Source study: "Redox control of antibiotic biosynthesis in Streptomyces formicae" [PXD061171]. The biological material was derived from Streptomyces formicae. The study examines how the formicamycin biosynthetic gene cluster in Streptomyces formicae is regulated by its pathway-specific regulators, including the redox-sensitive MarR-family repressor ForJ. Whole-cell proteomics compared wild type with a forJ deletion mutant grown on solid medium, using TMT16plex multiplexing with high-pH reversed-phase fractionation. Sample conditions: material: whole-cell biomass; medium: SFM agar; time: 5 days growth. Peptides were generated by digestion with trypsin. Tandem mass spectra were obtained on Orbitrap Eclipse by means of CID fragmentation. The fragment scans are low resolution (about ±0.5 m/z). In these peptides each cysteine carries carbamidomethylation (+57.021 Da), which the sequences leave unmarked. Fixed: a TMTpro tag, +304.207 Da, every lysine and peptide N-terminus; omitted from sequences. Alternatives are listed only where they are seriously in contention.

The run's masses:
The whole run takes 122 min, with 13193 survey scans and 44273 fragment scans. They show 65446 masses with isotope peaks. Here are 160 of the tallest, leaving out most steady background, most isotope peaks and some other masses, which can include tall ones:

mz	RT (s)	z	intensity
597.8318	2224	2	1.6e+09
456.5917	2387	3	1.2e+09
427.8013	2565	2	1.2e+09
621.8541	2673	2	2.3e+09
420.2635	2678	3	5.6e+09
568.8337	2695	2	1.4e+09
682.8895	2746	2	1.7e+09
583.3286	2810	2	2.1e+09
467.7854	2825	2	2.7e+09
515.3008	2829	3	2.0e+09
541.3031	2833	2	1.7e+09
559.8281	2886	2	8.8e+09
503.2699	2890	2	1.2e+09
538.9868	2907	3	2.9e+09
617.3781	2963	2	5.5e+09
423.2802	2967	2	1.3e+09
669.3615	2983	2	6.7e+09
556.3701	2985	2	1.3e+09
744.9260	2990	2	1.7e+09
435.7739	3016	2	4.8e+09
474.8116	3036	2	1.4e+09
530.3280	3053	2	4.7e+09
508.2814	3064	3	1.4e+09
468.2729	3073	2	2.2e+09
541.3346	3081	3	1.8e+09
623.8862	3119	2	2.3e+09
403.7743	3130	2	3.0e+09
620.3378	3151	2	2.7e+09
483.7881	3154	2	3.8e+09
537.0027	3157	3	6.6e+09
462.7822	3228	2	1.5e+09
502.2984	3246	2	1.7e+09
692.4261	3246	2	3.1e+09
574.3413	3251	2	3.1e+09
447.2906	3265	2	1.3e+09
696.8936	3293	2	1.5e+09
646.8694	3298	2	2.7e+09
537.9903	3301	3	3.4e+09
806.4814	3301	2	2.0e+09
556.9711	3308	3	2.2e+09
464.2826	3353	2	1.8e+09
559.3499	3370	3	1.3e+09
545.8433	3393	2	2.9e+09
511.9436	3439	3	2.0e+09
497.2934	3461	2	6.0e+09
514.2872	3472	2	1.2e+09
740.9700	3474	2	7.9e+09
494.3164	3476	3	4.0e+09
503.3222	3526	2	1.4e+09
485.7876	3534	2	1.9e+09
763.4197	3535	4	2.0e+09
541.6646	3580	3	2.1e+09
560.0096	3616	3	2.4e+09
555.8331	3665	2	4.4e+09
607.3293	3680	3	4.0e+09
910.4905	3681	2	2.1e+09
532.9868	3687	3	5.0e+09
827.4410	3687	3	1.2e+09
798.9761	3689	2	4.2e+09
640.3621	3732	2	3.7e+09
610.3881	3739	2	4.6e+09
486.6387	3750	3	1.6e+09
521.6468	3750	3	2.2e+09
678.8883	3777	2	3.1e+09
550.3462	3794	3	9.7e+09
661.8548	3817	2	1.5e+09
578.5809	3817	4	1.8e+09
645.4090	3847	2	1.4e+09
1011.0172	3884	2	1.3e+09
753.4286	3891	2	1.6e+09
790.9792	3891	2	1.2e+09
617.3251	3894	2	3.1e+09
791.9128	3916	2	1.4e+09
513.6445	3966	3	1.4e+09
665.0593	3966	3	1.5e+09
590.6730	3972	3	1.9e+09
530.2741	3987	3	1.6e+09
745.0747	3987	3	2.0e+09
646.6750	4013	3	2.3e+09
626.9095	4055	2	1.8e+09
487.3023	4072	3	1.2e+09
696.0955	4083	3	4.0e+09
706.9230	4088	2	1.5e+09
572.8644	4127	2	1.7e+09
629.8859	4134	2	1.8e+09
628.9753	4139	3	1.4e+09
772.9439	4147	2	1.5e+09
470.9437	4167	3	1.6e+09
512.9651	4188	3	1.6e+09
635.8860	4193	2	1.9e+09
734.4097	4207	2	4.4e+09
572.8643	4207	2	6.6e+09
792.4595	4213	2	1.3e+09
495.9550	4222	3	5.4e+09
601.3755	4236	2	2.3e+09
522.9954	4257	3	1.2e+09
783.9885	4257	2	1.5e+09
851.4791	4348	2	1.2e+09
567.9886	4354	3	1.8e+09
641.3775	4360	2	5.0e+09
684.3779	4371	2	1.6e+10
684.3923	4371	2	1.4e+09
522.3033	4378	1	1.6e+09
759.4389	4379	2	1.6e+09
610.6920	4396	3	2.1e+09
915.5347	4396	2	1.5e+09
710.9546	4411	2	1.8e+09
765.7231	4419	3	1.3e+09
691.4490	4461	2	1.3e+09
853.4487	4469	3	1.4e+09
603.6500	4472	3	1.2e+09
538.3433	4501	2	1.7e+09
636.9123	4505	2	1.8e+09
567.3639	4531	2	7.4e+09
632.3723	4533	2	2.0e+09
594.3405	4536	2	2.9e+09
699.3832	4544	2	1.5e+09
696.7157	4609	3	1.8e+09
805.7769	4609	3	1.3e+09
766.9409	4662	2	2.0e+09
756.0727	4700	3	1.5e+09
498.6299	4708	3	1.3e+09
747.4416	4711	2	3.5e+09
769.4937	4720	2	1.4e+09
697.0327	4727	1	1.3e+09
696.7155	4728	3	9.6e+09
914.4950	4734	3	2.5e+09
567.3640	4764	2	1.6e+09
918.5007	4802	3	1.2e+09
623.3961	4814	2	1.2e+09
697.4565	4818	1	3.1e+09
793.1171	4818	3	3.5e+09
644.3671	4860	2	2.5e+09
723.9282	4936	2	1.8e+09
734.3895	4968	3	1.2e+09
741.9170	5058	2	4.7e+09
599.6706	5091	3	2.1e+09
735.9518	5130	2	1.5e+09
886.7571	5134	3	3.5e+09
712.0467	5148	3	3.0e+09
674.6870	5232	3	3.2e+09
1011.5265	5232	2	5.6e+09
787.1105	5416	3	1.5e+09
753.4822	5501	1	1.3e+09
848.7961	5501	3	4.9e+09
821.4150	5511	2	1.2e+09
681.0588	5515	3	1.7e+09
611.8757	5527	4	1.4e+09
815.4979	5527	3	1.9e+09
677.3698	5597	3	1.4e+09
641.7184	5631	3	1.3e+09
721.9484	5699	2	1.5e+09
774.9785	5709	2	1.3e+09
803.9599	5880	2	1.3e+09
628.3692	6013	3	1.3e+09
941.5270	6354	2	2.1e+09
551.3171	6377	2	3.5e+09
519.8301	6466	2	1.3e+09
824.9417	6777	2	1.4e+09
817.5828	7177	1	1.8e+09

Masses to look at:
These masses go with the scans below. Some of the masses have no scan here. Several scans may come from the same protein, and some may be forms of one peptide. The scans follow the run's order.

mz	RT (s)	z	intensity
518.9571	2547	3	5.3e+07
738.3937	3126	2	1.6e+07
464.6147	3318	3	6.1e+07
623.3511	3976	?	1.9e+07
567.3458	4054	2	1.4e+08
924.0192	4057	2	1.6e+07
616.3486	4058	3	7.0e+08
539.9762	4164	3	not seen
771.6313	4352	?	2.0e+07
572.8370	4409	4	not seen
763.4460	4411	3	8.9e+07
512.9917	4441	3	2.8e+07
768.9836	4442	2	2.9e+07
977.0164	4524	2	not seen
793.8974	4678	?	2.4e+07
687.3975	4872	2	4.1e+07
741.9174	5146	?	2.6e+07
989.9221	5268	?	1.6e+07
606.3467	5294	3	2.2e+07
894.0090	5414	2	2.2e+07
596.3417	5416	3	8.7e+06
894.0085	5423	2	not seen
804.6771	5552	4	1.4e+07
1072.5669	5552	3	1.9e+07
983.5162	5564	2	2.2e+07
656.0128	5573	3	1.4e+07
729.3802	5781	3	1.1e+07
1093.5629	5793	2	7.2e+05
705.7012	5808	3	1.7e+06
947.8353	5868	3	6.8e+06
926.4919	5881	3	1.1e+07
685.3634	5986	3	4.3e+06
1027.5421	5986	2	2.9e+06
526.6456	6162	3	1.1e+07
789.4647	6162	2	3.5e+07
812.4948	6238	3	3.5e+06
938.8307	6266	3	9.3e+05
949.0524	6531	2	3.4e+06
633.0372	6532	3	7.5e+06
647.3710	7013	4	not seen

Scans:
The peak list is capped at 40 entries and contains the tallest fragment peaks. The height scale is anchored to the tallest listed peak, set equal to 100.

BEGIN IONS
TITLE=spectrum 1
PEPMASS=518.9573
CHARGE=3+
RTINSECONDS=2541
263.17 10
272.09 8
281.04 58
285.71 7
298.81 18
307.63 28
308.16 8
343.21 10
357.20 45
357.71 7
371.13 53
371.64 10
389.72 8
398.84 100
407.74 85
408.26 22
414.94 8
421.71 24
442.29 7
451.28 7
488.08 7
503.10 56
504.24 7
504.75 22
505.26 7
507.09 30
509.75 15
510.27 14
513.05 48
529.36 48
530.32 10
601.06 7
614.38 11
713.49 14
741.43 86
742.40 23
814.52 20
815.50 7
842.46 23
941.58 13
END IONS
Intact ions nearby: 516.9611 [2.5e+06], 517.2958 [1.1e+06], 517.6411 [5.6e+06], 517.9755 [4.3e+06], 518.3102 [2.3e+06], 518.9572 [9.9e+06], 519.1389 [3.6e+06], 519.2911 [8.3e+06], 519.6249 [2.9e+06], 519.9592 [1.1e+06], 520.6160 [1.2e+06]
Peptide call: HTAVTPDPSAVR
Posterior probability: 0.99
Peak annotations:
- y5, 529.36
- y7, 741.43
- y7++, 371.13
- y8, 842.46
- y8++, 421.71
- y9, 941.58
- y10++, 507.09
- b1, 442.29
- b2++, 272.09
- b3, 614.38
- b3++, 307.63
- b4, 713.49
- b4++, 357.20
- b5, 814.52
- b5++, 407.74
- b7-H2O++, 504.75
- parent-H2O+++, 513.05
- y5 M+1, 530.32
- y7 M+1, 742.40
- b5 M+1, 815.50

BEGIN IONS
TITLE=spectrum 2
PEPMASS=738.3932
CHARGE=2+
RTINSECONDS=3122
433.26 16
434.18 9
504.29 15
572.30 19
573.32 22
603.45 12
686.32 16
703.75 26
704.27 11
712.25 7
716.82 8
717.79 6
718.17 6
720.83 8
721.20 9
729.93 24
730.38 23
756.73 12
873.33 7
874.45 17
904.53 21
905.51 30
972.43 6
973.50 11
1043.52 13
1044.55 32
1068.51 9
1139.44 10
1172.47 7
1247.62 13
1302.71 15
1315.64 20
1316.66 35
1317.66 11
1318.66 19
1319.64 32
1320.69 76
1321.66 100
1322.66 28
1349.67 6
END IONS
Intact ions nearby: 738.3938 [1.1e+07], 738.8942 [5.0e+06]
Peptide call: QAVTAEYAYR
Posterior probability: 0.85
Peak annotations:
- y4, 572.30
- y7, 873.33
- y8, 972.43
- y9, 1043.52
- b1, 433.26
- b2, 504.29
- b3, 603.45
- b6, 904.53
- b4-H2O, 686.32

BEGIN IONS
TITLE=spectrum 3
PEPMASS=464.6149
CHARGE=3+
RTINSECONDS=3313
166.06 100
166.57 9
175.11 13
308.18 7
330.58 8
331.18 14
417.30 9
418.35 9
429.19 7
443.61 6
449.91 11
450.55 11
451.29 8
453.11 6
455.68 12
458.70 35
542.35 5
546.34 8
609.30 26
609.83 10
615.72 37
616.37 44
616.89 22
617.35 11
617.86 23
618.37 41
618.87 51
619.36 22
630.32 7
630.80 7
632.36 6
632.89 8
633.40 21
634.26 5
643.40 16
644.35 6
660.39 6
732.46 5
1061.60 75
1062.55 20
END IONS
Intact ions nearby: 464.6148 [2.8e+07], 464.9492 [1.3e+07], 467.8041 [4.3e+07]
Peptide call: LQSVTLDRR
Posterior probability: 0.99
Peak annotations:
- y1, 175.11
- y2, 331.18
- y2++, 166.06
- y5, 660.39
- y5++, 330.58
- b1, 418.35
- b2, 546.34
- b3, 633.40
- b4, 732.46
- b5++, 417.30
- b7, 1061.60
- b8++, 609.30
- y3-NH3, 429.19
- y4-NH3, 542.35
- y5-NH3, 643.40
- b3-NH3, 616.37
- parent-H2O+++, 458.70
- b3 M+1, 634.26
- y5-NH3 M+1, 644.35
- b7 M+1, 1062.55

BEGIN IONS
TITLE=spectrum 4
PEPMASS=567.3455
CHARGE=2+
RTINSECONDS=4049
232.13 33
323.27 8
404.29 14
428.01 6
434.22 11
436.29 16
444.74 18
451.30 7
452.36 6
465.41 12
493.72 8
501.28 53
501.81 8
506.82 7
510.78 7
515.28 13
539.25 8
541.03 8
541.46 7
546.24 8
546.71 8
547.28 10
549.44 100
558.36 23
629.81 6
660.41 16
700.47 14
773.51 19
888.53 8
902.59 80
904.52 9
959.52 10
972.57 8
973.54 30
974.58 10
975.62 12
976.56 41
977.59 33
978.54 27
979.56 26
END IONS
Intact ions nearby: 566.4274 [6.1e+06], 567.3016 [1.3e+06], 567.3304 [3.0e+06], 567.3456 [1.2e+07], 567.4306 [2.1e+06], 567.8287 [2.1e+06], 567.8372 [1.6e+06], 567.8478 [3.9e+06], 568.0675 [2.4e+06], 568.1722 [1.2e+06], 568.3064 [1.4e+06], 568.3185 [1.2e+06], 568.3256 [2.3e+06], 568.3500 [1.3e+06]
Peptide call: ELLLEGR
Posterior probability: 0.99
Peak annotations:
- y2, 232.13
- y6, 700.47
- b1, 434.22
- b2, 547.28
- b3, 660.41
- b4, 773.51
- b5, 902.59
- b6, 959.52
- parent-H2O++, 558.36

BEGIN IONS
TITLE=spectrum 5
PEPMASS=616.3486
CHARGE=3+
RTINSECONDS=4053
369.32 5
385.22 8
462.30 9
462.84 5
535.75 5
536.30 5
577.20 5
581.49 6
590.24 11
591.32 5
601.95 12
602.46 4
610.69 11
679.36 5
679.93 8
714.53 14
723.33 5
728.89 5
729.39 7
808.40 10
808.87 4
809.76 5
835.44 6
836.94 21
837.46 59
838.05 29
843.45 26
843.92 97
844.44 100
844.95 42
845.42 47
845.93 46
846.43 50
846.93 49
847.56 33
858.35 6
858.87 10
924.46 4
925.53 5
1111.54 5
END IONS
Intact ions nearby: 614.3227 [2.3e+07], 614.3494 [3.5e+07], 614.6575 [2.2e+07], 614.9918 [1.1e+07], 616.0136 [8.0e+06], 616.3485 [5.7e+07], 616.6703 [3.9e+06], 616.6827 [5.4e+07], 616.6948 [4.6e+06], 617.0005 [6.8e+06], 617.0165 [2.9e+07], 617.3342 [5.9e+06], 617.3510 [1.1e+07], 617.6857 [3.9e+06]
Peptide call: KGEFWTVTDR
Posterior probability: 0.90
Peak annotations:
- y7, 924.46
- b1++, 369.32
- b3++, 462.30
- b4++, 535.75
- b6++, 679.36
- b7++, 728.89
- b9++, 837.46
- parent-H2O+++, 610.69

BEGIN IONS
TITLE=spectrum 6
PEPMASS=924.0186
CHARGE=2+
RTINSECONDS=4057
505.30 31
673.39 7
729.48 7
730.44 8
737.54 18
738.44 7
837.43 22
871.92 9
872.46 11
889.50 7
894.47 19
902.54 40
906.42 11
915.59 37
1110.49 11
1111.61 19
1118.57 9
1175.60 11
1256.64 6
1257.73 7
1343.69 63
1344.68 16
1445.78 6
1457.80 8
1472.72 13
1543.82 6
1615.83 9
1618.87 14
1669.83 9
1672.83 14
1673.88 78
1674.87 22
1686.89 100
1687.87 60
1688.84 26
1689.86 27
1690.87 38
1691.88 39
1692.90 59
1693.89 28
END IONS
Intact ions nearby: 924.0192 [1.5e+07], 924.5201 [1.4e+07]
Peptide call: KGEFWTVTDR
Posterior probability: 0.90
Peak annotations:
- y9, 1110.49
- b1, 737.54
- b5, 1256.64
- b9, 1672.83
- b3-NH3 or y7-H2O, 906.42
- b1 M+1, 738.44

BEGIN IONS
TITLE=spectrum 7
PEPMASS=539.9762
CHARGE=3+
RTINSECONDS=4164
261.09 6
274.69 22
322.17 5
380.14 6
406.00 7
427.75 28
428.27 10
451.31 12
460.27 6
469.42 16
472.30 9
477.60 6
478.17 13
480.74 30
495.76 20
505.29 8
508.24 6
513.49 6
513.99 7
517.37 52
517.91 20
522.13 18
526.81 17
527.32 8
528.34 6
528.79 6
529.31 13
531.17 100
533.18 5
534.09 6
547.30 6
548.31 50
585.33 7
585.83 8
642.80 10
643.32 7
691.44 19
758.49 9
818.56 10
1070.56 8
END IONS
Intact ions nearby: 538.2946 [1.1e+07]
Peptide call: CLLYTDPK
Posterior probability: 0.90
Peak annotations:
- y1, 451.31
- y2, 548.31
- y2++, 274.69
- b3, 691.44
- b4++, 427.75
- b5++, 478.17
- b6, 1070.56
- b5-H2O++, 469.42
- b6-H2O++, 526.81
- parent-H2O+++, 534.09

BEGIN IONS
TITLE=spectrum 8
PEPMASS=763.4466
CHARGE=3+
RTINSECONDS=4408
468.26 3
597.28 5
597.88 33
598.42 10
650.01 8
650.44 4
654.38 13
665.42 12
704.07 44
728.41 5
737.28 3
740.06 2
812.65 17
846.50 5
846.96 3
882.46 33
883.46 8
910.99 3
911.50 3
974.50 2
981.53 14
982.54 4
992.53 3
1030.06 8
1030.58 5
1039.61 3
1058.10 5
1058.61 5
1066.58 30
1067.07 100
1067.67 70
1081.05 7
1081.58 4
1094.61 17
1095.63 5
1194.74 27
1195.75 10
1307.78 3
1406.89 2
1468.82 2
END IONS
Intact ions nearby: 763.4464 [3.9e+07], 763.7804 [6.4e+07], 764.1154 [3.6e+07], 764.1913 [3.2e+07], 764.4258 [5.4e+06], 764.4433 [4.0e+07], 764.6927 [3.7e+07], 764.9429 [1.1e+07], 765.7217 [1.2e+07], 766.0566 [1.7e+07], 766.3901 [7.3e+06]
Peptide call: YEGLDVLPKPARPGPA
Posterior probability: 0.99
Peak annotations:
- y7, 665.42
- y9, 1194.74
- y9++, 597.88
- y10, 1307.78
- y11, 1406.89
- y11++, 704.07
- y14++, 846.50
- y15++, 911.50
- b1, 468.26
- b2, 597.28
- b3, 654.38
- b5, 882.46
- b6, 981.53
- b7, 1094.61
- b9++, 812.65
- b12++, 974.50
- a7, 1066.58
- b5 M+1, 883.46
- b6 M+1, 982.54
- b7 M+1, 1095.63
- y9 M+1, 1195.75

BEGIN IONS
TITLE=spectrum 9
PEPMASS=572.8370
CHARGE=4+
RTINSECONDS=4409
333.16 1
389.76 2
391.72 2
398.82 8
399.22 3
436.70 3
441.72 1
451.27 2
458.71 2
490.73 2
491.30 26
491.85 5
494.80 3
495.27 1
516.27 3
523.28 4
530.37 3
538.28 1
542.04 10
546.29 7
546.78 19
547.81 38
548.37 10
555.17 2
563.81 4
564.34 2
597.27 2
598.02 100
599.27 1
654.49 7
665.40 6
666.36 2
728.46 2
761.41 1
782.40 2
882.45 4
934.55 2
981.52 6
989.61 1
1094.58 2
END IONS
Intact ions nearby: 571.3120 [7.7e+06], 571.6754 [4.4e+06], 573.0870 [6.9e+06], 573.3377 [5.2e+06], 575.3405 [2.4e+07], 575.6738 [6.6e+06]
The same neutral mass as scan 8, at another charge and at about the same time. Recurring here: scan 8's b2, b5, b6, b7, y7 and y9++.
Peptide call: YEGLDVLPKPARPGPA
Posterior probability: 0.90
Peak annotations:
- y7, 665.40
- y9++, 598.02
- b2, 597.27
- b5, 882.45
- b6, 981.52
- b6++, 491.30
- b7, 1094.58
- b7++, 547.81
- y7 M+1, 666.36

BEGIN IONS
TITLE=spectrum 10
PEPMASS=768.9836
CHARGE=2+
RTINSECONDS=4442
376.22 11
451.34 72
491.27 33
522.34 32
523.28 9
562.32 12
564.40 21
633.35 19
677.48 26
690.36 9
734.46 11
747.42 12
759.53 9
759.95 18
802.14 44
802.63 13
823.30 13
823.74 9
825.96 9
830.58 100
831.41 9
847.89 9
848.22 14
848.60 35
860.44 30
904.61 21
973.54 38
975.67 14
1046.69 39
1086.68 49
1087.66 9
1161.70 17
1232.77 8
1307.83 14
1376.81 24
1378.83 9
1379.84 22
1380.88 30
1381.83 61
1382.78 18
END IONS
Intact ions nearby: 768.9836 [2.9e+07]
Peptide call: ADAAGGLLIK
Posterior probability: 0.99
Peak annotations:
- y1, 451.34
- y2, 564.40
- y3, 677.48
- y6, 904.61
- y7, 975.67
- y8, 1046.69
- y9, 1161.70
- b1, 376.22
- b2, 491.27
- b3, 562.32
- b4, 633.35
- b5, 690.36
- b6, 747.42
- b7, 860.44
- b8, 973.54
- b9, 1086.68
- y5-NH3, 830.58
- parent-H2O++, 759.95
- y5-NH3 M+1, 831.41
- b9 M+1, 1087.66

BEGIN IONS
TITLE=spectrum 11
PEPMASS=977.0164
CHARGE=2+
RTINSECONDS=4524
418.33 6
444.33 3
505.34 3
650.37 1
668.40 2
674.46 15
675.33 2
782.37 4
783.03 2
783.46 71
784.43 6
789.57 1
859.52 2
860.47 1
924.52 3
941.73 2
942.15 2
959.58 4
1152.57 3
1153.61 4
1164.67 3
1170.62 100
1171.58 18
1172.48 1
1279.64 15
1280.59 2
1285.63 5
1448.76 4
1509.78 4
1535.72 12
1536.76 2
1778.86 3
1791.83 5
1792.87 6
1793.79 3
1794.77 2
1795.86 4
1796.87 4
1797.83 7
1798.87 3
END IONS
Peptide call: LSYDPNGLDTEGLVR
Posterior probability: 0.99
Peak annotations:
- y4, 444.33
- y6, 674.46
- y9, 959.58
- y11, 1170.62
- y12, 1285.63
- y13, 1448.76
- y14, 1535.72
- b1, 418.33
- b2, 505.34
- b3, 668.40
- b4, 783.46
- b8, 1164.67
- b9, 1279.64
- b11, 1509.78
- b14, 1778.86
- y11-H2O, 1152.57
- y11-NH3, 1153.61
- b3-H2O, 650.37
- y6 M+1, 675.33
- b4 M+1, 784.43
- y11 M+1, 1171.58
- b9 M+1, 1280.59
- y14 M+1, 1536.76

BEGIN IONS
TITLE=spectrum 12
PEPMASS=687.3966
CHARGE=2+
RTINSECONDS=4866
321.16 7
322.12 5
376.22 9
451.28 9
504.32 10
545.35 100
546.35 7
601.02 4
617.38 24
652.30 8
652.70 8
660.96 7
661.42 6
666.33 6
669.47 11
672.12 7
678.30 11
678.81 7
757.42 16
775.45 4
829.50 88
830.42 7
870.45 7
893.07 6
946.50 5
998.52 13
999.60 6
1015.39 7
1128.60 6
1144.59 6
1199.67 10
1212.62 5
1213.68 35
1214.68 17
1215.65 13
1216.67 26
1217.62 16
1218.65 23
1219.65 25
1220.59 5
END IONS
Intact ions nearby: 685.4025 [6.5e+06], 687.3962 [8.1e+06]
Peptide call: AQLPDWLAR
Posterior probability: 0.99
Peak annotations:
- y4, 545.35
- y6, 757.42
- y7, 870.45
- y8, 998.52
- b1, 376.22
- b2, 504.32
- b3, 617.38
- b5, 829.50
- b7, 1128.60
- b8, 1199.67
- parent-H2O++, 678.30
- y4 M+1, 546.35
- b5 M+1, 830.42
- y8 M+1, 999.60

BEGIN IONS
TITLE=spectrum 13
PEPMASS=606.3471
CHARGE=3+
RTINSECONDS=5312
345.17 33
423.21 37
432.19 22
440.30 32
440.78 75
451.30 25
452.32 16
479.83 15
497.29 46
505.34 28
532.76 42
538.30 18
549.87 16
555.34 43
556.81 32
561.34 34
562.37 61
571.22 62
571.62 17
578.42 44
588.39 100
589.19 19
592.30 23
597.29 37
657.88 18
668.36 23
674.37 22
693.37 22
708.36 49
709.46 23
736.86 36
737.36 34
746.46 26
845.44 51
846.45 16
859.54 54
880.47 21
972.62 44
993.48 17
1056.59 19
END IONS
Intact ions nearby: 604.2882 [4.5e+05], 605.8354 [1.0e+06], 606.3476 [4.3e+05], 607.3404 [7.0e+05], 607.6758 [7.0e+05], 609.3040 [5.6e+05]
Peptide call: LAEAGLLHFTDGLR
Posterior probability: 0.90
Peak annotations:
- y3, 345.17
- y5, 561.34
- y6, 708.36
- y7, 845.44
- y7++, 423.21
- y8++, 479.83
- b5, 746.46
- b6, 859.54
- b7, 972.62
- b8++, 555.34
- b11++, 736.86
- y6 M+1, 709.46
- y7 M+1, 846.45

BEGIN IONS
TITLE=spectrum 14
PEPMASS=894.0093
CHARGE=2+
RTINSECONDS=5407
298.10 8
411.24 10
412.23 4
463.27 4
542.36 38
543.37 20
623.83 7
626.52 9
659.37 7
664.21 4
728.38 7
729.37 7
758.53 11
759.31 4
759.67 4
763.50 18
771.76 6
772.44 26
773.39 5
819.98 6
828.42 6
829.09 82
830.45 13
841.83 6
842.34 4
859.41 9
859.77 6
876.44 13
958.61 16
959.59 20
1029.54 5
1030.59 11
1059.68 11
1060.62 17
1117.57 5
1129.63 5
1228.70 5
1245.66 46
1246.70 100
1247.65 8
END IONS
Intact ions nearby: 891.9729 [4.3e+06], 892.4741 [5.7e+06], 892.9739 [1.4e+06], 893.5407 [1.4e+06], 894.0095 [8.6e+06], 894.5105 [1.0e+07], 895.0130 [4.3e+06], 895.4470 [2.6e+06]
Peptide call: GTPVVTVTGEPAELL
Posterior probability: 0.99
Peak annotations:
- y5, 542.36
- y7, 728.38
- y10, 1029.54
- b2, 463.27
- b4, 659.37
- b5, 758.53
- b6, 859.41
- b7, 958.61
- b8, 1059.68
- b10, 1245.66
- b10-NH3, 1228.70

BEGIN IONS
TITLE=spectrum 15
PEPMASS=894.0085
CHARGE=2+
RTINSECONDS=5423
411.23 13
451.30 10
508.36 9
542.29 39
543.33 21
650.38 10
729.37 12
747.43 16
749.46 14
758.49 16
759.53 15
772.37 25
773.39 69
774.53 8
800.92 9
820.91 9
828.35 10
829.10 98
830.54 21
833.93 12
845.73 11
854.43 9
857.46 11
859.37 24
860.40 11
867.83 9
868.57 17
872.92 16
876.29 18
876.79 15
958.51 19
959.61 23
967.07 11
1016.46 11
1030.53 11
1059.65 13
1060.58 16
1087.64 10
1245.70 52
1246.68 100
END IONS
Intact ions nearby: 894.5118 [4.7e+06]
The same precursor as scan 14 and at about the same time. Recurring here: scan 14's b5, b6, b7, b8, b10 and y5.
Peptide call: GTPVVTVTGEPAELL
Posterior probability: 0.75
Peak annotations:
- y5, 542.29
- b5, 758.49
- b6, 859.37
- b7, 958.51
- b8, 1059.65
- b10, 1245.70
- b6 M+1, 860.40

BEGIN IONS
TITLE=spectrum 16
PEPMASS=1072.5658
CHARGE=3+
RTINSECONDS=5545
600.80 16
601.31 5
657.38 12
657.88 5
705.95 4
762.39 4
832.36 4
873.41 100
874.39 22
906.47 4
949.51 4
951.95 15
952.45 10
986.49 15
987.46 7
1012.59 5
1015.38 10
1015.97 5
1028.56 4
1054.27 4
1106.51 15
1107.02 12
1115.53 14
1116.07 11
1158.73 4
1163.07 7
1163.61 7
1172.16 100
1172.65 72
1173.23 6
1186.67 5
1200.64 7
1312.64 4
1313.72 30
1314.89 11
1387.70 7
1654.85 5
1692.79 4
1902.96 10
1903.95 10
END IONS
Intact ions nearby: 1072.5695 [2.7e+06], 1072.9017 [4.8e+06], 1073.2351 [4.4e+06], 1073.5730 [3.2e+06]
Peptide call: VTHTATLGDIPLGTFSNSLLPGTVDNDR
Posterior probability: 0.90
Peak annotations:
- y8, 873.41
- y9, 986.49
- y11, 1186.67
- y13, 1387.70
- y16, 1692.79
- y18, 1902.96
- y18++, 951.95
- b7, 1028.56
- b9, 1200.64
- b9++, 600.80
- b10, 1313.72
- b10++, 657.38
- b11++, 705.95
- b12++, 762.39
- b17++, 1015.38
- b19++, 1115.53
- b20++, 1172.16
- b16-H2O++, 949.51
- b19-H2O++, 1106.51
- b20-H2O++, 1163.07
- y8 M+1, 874.39
- y9 M+1, 987.46
- b10 M+1, 1314.89
- y18 M+1, 1903.95

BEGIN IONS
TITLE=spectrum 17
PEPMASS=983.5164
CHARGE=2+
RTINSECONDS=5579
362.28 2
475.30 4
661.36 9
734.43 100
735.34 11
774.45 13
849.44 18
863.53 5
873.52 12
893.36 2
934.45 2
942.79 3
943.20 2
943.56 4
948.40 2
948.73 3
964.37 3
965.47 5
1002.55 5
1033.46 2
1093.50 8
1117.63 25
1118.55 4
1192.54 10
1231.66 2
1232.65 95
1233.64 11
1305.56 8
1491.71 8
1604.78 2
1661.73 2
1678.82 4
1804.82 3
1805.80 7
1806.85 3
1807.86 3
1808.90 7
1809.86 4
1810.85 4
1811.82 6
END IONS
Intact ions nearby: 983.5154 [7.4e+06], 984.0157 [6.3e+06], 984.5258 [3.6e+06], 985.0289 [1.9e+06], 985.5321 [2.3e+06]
Peptide call: GLWIVEDDPYGELR
Posterior probability: 0.99
Peak annotations:
- y6, 734.43
- y7, 849.44
- y8, 964.37
- y9, 1093.50
- y10, 1192.54
- y11, 1305.56
- y12, 1491.71
- y13, 1604.78
- b1, 362.28
- b2, 475.30
- b3, 661.36
- b4, 774.45
- b5, 873.52
- b6, 1002.55
- b7, 1117.63
- b8, 1232.65
- b12, 1678.82
- y6 M+1, 735.34
- b7 M+1, 1118.55
- b8 M+1, 1233.64

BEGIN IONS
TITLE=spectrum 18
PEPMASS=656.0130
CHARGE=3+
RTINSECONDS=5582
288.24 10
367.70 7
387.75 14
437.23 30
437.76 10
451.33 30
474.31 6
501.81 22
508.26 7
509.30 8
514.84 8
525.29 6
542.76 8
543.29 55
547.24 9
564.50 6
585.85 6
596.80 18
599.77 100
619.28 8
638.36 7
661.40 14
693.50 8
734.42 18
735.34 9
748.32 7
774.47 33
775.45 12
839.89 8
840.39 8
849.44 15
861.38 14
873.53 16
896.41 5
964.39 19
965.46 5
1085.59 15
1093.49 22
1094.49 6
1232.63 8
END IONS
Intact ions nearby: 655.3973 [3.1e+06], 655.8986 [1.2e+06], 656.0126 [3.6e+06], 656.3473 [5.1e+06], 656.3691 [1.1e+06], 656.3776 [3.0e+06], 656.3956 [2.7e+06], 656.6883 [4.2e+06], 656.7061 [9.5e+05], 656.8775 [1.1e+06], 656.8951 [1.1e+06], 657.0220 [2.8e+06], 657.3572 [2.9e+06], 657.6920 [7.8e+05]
Same neutral mass as scan 17, at another charge and at about the same time. Shared peaks include that scan's b3, b4, b5, b8, y6, y7, y8 and y9.
Peptide call: GLWIVEDDPYGELR
Posterior probability: 0.99
Peak annotations:
- y2, 288.24
- y4, 474.31
- y6, 734.42
- y6++, 367.70
- y7, 849.44
- y8, 964.39
- y9, 1093.49
- y9++, 547.24
- y10++, 596.80
- b3, 661.40
- b4, 774.47
- b4++, 387.75
- b5, 873.53
- b6++, 501.81
- b8, 1232.63
- b12++, 839.89
- b13++, 896.41
- y5-H2O, 619.28
- y6 M+1, 735.34
- y8 M+1, 965.46
- y9 M+1, 1094.49

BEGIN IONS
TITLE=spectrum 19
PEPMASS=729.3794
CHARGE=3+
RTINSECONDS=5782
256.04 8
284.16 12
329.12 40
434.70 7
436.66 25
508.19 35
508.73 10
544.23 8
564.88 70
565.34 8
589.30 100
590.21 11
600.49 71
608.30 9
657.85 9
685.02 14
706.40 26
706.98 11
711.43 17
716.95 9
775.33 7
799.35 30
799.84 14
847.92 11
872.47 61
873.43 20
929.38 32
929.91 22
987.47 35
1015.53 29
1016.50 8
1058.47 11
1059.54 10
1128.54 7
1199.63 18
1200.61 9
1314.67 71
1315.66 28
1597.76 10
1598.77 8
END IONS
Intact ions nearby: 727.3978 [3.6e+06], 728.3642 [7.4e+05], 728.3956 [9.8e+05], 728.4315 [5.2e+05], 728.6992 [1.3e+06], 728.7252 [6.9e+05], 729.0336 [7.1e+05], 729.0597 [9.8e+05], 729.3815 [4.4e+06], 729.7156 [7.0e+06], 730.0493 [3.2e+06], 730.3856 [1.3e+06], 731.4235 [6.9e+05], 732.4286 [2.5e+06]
Peptide call: AVFTYELADPWPYPGR
Posterior probability: 0.90
Peak annotations:
- y3, 329.12
- y5, 589.30
- y6, 775.33
- y7, 872.47
- y7++, 436.66
- y8, 987.47
- y9, 1058.47
- b6, 1015.53
- b6++, 508.19
- b7, 1128.54
- b7++, 564.88
- b8, 1199.63
- b8++, 600.49
- b9, 1314.67
- b9++, 657.85
- b10++, 706.40
- b11, 1597.76
- b11++, 799.35
- b13++, 929.38
- y5 M+1, 590.21
- y7 M+1, 873.43
- b6 M+1, 1016.50
- b8 M+1, 1200.61
- b9 M+1, 1315.66
- b11 M+1, 1598.77

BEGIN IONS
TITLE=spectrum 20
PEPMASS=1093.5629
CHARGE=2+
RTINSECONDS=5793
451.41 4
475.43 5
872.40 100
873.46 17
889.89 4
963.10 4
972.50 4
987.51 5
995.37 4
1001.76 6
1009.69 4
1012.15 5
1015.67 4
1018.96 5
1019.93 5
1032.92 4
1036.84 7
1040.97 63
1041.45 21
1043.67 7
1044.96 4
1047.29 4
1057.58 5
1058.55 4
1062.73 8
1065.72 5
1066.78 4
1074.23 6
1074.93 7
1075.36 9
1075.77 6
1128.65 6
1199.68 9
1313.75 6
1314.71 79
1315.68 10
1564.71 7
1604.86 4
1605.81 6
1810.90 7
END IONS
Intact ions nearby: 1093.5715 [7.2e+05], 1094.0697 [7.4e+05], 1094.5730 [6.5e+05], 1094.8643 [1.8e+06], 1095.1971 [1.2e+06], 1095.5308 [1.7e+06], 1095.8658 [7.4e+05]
The same neutral mass as scan 19, at another charge and at about the same time. Recurring here: that scan's b6, b7, b8, b9 and y7.
Peptide call: AVFTYELADPWPYPGR
Posterior probability: 0.90
Peak annotations:
- y7, 872.40
- y13, 1564.71
- y15, 1810.90
- b2, 475.43
- b6, 1015.67
- b7, 1128.65
- b8, 1199.68
- b9, 1314.71
- y9-NH3, 1041.45
- y7 M+1, 873.46
- b9 M+1, 1315.68

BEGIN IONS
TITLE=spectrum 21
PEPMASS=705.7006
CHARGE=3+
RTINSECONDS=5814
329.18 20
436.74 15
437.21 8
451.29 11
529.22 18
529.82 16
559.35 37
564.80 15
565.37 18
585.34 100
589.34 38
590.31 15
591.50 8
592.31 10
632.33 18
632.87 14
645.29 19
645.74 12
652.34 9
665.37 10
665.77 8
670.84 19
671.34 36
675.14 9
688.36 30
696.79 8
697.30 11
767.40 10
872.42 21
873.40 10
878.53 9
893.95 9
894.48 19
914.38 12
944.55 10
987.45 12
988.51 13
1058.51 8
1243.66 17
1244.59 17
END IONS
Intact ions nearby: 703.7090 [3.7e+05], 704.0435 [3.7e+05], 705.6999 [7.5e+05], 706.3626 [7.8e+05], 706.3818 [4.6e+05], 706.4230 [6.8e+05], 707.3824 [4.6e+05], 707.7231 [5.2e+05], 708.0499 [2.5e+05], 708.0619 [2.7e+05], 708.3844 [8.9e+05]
Against scan 20, this peptide measures about 71.03 Da lighter. Recurring here: that scan's y7. Shifted by that mass: scan 20's b6 to 944.55 (b5 here), b9 to 1243.66 (b8 here).
Peptide call: VFTYELADPWPYPGR
Posterior probability: 0.99
Peak annotations:
- y3, 329.18
- y5, 589.34
- y7, 872.42
- y7++, 436.74
- y8, 987.45
- y9, 1058.51
- y9++, 529.82
- b3, 652.34
- b5, 944.55
- b7++, 564.80
- b8, 1243.66
- b9++, 671.34
- b12++, 893.95
- y5 M+1, 590.31
- y7 M+1, 873.40

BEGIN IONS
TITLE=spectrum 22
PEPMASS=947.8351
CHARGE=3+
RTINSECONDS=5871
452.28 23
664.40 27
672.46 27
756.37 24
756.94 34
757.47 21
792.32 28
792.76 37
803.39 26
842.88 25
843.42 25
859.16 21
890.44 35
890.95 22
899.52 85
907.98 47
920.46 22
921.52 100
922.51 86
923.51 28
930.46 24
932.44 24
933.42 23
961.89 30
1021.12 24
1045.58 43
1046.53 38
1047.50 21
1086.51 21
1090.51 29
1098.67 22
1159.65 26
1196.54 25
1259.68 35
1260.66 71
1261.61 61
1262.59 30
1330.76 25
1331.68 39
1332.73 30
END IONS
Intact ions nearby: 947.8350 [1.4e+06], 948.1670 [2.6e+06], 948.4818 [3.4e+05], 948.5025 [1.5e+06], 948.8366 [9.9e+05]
Peptide call: FPDSAVPQDLHATILEMGQLAQR
Posterior probability: 0.99
Peak annotations:
- y6, 672.46
- y7, 803.39
- y8, 932.44
- y9, 1045.58
- y11, 1259.68
- y12, 1330.76
- b1, 452.28
- b3, 664.40
- b6, 921.52
- b11++, 756.37
- b12++, 792.32
- b13++, 842.88

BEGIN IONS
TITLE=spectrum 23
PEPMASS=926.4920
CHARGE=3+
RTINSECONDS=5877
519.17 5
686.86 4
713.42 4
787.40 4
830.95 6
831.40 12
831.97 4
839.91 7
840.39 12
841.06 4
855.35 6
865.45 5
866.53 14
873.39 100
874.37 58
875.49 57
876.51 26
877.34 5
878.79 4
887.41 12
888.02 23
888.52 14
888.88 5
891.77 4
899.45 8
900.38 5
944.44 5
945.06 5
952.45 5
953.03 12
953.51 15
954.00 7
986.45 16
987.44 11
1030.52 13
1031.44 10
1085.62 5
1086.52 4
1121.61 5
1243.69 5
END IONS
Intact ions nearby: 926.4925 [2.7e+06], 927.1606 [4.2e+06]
Against scan 16, this peptide measures about 438.22 Da lighter. The peaks in common include scan 16's y8 and y9. Shifted by that mass, divided by the ion's charge: that scan's b20++ to 953.51 (b16++ here).
Peptide call: ATLGDIPLGTFSNSLLPGTVDNDR
Posterior probability: 0.90
Peak annotations:
- y4, 519.17
- y8, 873.39
- y9, 986.45
- b8, 1085.62
- b10, 1243.69
- b14++, 840.39
- b16++, 953.51
- b18++, 1030.52
- y8-H2O, 855.35
- b13-H2O++, 787.40
- b14-H2O++, 830.95
- b15-H2O++, 887.41
- y8 M+1, 874.37
- y9 M+1, 987.44
- b8 M+1, 1086.52

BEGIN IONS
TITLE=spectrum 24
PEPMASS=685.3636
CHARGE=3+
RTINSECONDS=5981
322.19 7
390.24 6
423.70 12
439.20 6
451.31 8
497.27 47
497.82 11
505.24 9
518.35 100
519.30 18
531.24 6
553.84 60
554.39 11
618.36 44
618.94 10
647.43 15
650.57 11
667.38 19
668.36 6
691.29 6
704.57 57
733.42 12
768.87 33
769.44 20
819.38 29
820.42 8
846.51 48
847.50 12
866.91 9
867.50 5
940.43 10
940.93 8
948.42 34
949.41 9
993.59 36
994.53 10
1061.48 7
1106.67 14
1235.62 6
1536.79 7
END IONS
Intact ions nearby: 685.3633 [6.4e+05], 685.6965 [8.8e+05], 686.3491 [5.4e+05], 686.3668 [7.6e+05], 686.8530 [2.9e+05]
Peptide call: EIADIFLEDGEPVFR
Posterior probability: 0.99
Peak annotations:
- y2, 322.19
- y4, 518.35
- y5, 647.43
- y7, 819.38
- y8, 948.42
- y9, 1061.48
- y9++, 531.24
- b4, 733.42
- b5, 846.51
- b5++, 423.70
- b6, 993.59
- b6++, 497.27
- b7, 1106.67
- b7++, 553.84
- b8, 1235.62
- b10++, 704.57
- b11, 1536.79
- b11++, 768.87
- b13++, 866.91
- b14++, 940.43
- b3 or b8++, 618.36
- y4 M+1, 519.30
- y7 M+1, 820.42
- b5 M+1, 847.50
- y8 M+1, 949.41
- b6 M+1, 994.53

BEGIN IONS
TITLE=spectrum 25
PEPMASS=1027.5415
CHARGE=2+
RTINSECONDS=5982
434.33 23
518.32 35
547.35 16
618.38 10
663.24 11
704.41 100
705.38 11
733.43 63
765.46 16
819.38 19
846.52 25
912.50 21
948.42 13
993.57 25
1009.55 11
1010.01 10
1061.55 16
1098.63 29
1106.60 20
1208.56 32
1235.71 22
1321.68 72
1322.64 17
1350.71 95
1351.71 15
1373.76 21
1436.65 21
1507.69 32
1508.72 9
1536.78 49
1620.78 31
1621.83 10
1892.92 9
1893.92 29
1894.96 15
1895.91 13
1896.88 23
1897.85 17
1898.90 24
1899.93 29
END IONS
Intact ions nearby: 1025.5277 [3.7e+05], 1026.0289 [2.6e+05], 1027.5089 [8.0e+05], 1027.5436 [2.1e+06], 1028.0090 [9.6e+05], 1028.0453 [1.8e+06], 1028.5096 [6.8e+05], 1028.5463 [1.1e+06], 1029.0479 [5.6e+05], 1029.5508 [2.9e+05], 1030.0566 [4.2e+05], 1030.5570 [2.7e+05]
The same neutral mass as scan 24, in a different charge state and at about the same time. Recurring here: that scan's b6, b7, b8, b11, y4, y7, y8 and y9.
Peptide call: EIADIFLEDGEPVFR
Posterior probability: 0.99
Peak annotations:
- y4, 518.32
- y6, 704.41
- y7, 819.38
- y8, 948.42
- y9, 1061.55
- y10, 1208.56
- y11, 1321.68
- y12, 1436.65
- y13, 1507.69
- y14, 1620.78
- b1, 434.33
- b2, 547.35
- b3, 618.38
- b4, 733.43
- b5, 846.52
- b6, 993.57
- b7, 1106.60
- b8, 1235.71
- b9, 1350.71
- b11, 1536.78
- y11 M+1, 1322.64
- b9 M+1, 1351.71
- y13 M+1, 1508.72
- y14 M+1, 1621.83

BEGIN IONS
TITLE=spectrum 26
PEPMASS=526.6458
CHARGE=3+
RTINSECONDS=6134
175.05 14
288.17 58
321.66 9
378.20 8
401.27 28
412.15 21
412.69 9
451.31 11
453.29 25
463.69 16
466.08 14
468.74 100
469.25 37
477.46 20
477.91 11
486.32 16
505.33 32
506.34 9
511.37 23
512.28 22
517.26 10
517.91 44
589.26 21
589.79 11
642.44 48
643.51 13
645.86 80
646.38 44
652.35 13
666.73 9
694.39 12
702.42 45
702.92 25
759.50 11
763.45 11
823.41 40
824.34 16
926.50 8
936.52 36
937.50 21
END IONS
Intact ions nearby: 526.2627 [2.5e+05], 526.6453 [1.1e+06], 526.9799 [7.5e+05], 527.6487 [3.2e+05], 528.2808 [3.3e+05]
Peptide call: PYEELIQLIR
Posterior probability: 0.99
Peak annotations:
- y1, 175.05
- y2, 288.17
- y3, 401.27
- y5, 642.44
- y5++, 321.66
- y6++, 378.20
- b3, 694.39
- b4, 823.41
- b5, 936.52
- b5++, 468.74
- b7++, 589.79
- b8++, 645.86
- b9++, 702.42
- y4-H2O, 511.37
- y5 M+1, 643.51
- b4 M+1, 824.34
- b5 M+1, 937.50

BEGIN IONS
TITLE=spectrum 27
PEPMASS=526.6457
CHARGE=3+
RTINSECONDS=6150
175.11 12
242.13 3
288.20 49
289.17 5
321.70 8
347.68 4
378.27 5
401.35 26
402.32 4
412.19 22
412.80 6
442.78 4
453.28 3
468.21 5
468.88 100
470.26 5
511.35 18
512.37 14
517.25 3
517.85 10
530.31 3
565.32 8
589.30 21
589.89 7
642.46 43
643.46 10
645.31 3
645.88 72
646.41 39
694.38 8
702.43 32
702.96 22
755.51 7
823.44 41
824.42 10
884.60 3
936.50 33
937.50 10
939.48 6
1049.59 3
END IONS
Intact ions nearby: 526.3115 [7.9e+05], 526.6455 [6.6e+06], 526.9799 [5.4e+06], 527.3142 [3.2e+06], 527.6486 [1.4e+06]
Same precursor as scan 26 and at about the same time. Shared peaks include that scan's b8++, b9++, y1, y2, y3, y5, y5++ and y6++.
Peptide call: PYEELIQLIR
Posterior probability: 0.99
Peak annotations:
- y1, 175.11
- y2, 288.20
- y3, 401.35
- y5, 642.46
- y5++, 321.70
- y6, 755.51
- y6++, 378.27
- y7, 884.60
- y7++, 442.78
- b2, 565.32
- b3, 694.38
- b3++, 347.68
- b4, 823.44
- b4++, 412.19
- b5, 936.50
- b5++, 468.88
- b6, 1049.59
- b8++, 645.88
- b9++, 702.43
- y4-H2O, 511.35
- b7++ or y9++, 589.30
- y5 M+1, 643.46
- b4 M+1, 824.42
- b5 M+1, 937.50

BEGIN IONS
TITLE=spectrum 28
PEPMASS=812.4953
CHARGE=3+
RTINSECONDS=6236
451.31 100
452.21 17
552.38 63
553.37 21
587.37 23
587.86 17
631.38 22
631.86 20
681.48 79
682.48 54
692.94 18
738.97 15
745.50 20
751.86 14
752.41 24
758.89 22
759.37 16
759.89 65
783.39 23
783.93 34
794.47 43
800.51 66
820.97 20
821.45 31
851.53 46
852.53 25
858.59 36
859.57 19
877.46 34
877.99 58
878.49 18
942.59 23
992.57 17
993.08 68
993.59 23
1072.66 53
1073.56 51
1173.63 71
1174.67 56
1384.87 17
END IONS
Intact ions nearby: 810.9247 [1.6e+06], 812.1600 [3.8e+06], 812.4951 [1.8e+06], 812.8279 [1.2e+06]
Peptide call: none found

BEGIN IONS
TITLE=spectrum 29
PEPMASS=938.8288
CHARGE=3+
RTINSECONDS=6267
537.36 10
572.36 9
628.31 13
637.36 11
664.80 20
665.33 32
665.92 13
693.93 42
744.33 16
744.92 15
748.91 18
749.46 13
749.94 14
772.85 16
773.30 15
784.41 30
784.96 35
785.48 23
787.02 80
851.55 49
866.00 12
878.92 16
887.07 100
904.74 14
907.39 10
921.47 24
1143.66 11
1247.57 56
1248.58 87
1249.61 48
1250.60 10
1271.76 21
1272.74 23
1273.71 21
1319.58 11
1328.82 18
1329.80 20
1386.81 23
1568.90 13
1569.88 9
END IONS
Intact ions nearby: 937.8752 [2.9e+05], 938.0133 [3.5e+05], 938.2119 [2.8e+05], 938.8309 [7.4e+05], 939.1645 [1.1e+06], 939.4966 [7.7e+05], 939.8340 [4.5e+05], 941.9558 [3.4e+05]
Peptide call: LLADLLEAQGPAAPTLCEGWQTR
Posterior probability: 0.60
Peak annotations:
- y10, 1247.57
- y13++, 744.33
- y14++, 772.85
- b8, 1143.66
- b9, 1271.76
- b10, 1328.82
- b12++, 748.91
- b13++, 784.41
- y4-H2O or b8++, 572.36

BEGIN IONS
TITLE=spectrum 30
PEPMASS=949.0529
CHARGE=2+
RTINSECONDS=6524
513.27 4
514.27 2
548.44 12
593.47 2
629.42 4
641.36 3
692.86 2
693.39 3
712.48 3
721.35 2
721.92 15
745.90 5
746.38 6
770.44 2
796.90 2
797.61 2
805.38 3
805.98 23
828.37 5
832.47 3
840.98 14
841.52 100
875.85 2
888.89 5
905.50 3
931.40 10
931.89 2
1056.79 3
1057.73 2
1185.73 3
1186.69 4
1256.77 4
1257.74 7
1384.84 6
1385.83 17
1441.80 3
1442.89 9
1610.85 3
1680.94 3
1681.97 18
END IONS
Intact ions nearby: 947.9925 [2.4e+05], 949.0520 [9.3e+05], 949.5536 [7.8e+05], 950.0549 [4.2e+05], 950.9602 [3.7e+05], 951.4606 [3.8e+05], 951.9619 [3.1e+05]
Peptide call: LLLADLLEAQGPAAPT
Posterior probability: 0.90
Peak annotations:
- y7, 641.36
- y8, 712.48
- y9, 841.52
- b7, 1056.79
- b8, 1185.73
- b9, 1256.77
- b10, 1384.84
- b11, 1441.80
- b14, 1680.94
- b7 M+1, 1057.73

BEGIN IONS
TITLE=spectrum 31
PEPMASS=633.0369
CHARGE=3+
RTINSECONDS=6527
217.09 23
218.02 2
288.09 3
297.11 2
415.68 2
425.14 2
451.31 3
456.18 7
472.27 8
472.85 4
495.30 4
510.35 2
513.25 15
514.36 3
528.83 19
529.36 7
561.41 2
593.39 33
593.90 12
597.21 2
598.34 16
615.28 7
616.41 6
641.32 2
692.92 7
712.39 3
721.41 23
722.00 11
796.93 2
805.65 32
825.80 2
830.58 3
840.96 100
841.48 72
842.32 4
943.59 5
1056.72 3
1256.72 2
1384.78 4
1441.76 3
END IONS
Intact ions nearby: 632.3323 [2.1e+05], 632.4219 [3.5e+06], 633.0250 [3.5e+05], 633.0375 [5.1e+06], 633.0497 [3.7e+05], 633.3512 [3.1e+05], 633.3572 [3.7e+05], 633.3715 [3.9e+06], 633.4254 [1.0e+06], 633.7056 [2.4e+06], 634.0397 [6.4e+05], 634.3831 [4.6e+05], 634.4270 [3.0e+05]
Same neutral mass as scan 30, in a different charge state and at about the same time. The peaks in common include that scan's b7, b9, b10, b11, y7 and y8.
Peptide call: LLLADLLEAQGPAAPT
Posterior probability: 0.99
Peak annotations:
- y2, 217.09
- y3, 288.09
- y5, 456.18
- y6, 513.25
- y7, 641.32
- y8, 712.39
- b5, 830.58
- b6, 943.59
- b6++, 472.27
- b7, 1056.72
- b7++, 528.83
- b8++, 593.39
- b9, 1256.72
- b10, 1384.78
- b10++, 692.92
- b11, 1441.76
- b11++, 721.41
- b13++, 805.65
- b14++, 840.96
- y6-H2O, 495.30
- y6 M+1, 514.36

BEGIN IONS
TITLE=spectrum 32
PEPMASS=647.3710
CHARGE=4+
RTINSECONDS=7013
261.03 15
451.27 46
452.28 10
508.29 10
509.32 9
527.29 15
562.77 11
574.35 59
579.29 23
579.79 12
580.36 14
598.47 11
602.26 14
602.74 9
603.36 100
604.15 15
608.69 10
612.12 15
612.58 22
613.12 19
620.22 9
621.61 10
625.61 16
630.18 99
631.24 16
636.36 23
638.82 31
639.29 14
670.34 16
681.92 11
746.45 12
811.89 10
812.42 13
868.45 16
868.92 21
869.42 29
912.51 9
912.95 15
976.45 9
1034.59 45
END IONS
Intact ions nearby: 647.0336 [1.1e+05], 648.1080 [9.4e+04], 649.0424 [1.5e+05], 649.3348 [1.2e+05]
Peptide call: unassigned

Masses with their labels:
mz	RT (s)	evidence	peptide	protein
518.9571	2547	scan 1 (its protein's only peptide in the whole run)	HTAVTPDPSAVR	Histone protein Lsr2 (A0A291QBT4) (rests on one peptide)
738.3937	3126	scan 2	QAVTAEYAYR	Phytase-like domain-containing protein (A0A291Q1F8)
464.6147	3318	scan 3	LQSVTLDRR	Phytase-like domain-containing protein (A0A291Q1F8)
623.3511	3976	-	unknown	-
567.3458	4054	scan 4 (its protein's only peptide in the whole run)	ELLLEGR	Putative transcriptional regulator of N-Acetylglucosamine utilization, GntR family (A0A291Q893) (rests on one peptide)
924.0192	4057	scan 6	KGEFWTVTDR	Phytase-like domain-containing protein (A0A291Q1F8)
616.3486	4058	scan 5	KGEFWTVTDR	Phytase-like domain-containing protein (A0A291Q1F8)
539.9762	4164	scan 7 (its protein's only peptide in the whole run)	CLLYTDPK	Putative restriction endonuclease domain-containing protein (A0A291QAB6) (rests on one peptide)
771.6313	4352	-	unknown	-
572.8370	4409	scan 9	YEGLDVLPKPARPGPA	Oxidoreductase (A0A291QJS7)
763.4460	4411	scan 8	YEGLDVLPKPARPGPA	Oxidoreductase (A0A291QJS7)
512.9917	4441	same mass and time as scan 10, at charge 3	ADAAGGLLIK	Uncharacterized protein (A0A291Q5P7)
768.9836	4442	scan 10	ADAAGGLLIK	Uncharacterized protein (A0A291Q5P7)
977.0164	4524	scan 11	LSYDPNGLDTEGLVR	Phytase-like domain-containing protein (A0A291Q1F8)
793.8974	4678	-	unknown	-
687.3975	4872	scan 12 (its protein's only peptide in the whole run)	AQLPDWLAR	PPM-type phosphatase domain-containing protein (A0A291QIH3) (rests on one peptide)
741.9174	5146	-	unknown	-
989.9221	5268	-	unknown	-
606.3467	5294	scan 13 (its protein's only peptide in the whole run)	LAEAGLLHFTDGLR	Putative glycosyltransferase (A0A291QEX9) (rests on one peptide)
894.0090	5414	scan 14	GTPVVTVTGEPAELL	Uncharacterized protein (A0A291Q5P7)
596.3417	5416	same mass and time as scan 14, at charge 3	GTPVVTVTGEPAELL	Uncharacterized protein (A0A291Q5P7)
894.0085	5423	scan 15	GTPVVTVTGEPAELL (uncertain)	Uncharacterized protein (A0A291Q5P7), if the peptide is right
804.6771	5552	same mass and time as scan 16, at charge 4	VTHTATLGDIPLGTFSNSLLPGTVDNDR	Phytase-like domain-containing protein (A0A291Q1F8)
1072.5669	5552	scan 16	VTHTATLGDIPLGTFSNSLLPGTVDNDR	Phytase-like domain-containing protein (A0A291Q1F8)
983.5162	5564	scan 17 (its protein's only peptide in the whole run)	GLWIVEDDPYGELR	Aromatic-amino-acid aminotransferase (A0A291QCQ6) (rests on one peptide)
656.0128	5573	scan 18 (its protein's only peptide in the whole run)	GLWIVEDDPYGELR	Aromatic-amino-acid aminotransferase (A0A291QCQ6) (rests on one peptide)
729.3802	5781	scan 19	AVFTYELADPWPYPGR	Aldose epimerase family protein (A0A291QBU5)
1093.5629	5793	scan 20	AVFTYELADPWPYPGR	Aldose epimerase family protein (A0A291QBU5)
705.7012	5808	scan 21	VFTYELADPWPYPGR	Aldose epimerase family protein (A0A291QBU5)
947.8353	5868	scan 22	FPDSAVPQDLHATILEMGQLAQR	Phosphate-specific transport system accessory protein PhoU (A0A291QB74)
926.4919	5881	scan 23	ATLGDIPLGTFSNSLLPGTVDNDR	Phytase-like domain-containing protein (A0A291Q1F8)
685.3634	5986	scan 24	EIADIFLEDGEPVFR	aroK
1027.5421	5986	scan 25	EIADIFLEDGEPVFR	aroK
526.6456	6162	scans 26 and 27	PYEELIQLIR	Uncharacterized protein (A0A291Q5P7)
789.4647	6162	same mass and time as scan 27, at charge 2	PYEELIQLIR	Uncharacterized protein (A0A291Q5P7)
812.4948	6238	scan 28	unknown	-
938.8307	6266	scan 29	LLADLLEAQGPAAPTLCEGWQTR (uncertain)	Uncharacterized protein (A0A291Q5P7), if the peptide is right
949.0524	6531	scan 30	LLLADLLEAQGPAAPT	Uncharacterized protein (A0A291Q5P7)
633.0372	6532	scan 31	LLLADLLEAQGPAAPT	Uncharacterized protein (A0A291Q5P7)
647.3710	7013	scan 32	unknown	-

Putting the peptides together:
- Scans 2, 3, 5, 6, 11, 16 and 23: 6 peptides of Phytase-like domain-containing protein (KY5_0552, A0A291Q1F8). These scans cover residues 52-79, 96-105, 178-192, 295-304 and 346-354 of its 455 residues.
- Scans 10, 14, 26, 27, 30 and 31: 4 peptides of Uncharacterized protein (KY5_2021, A0A291Q5P7). These scans cover residues 10-25, 46-55, 72-81 and 165-179 of its 211 residues. Scans 15 and 29 may belong here too.
- Scans 19, 20 and 21: 2 peptides of Aldose epimerase family protein (KY5_4252, A0A291QBU5). These scans cover residues 99-114 of its 265 residues.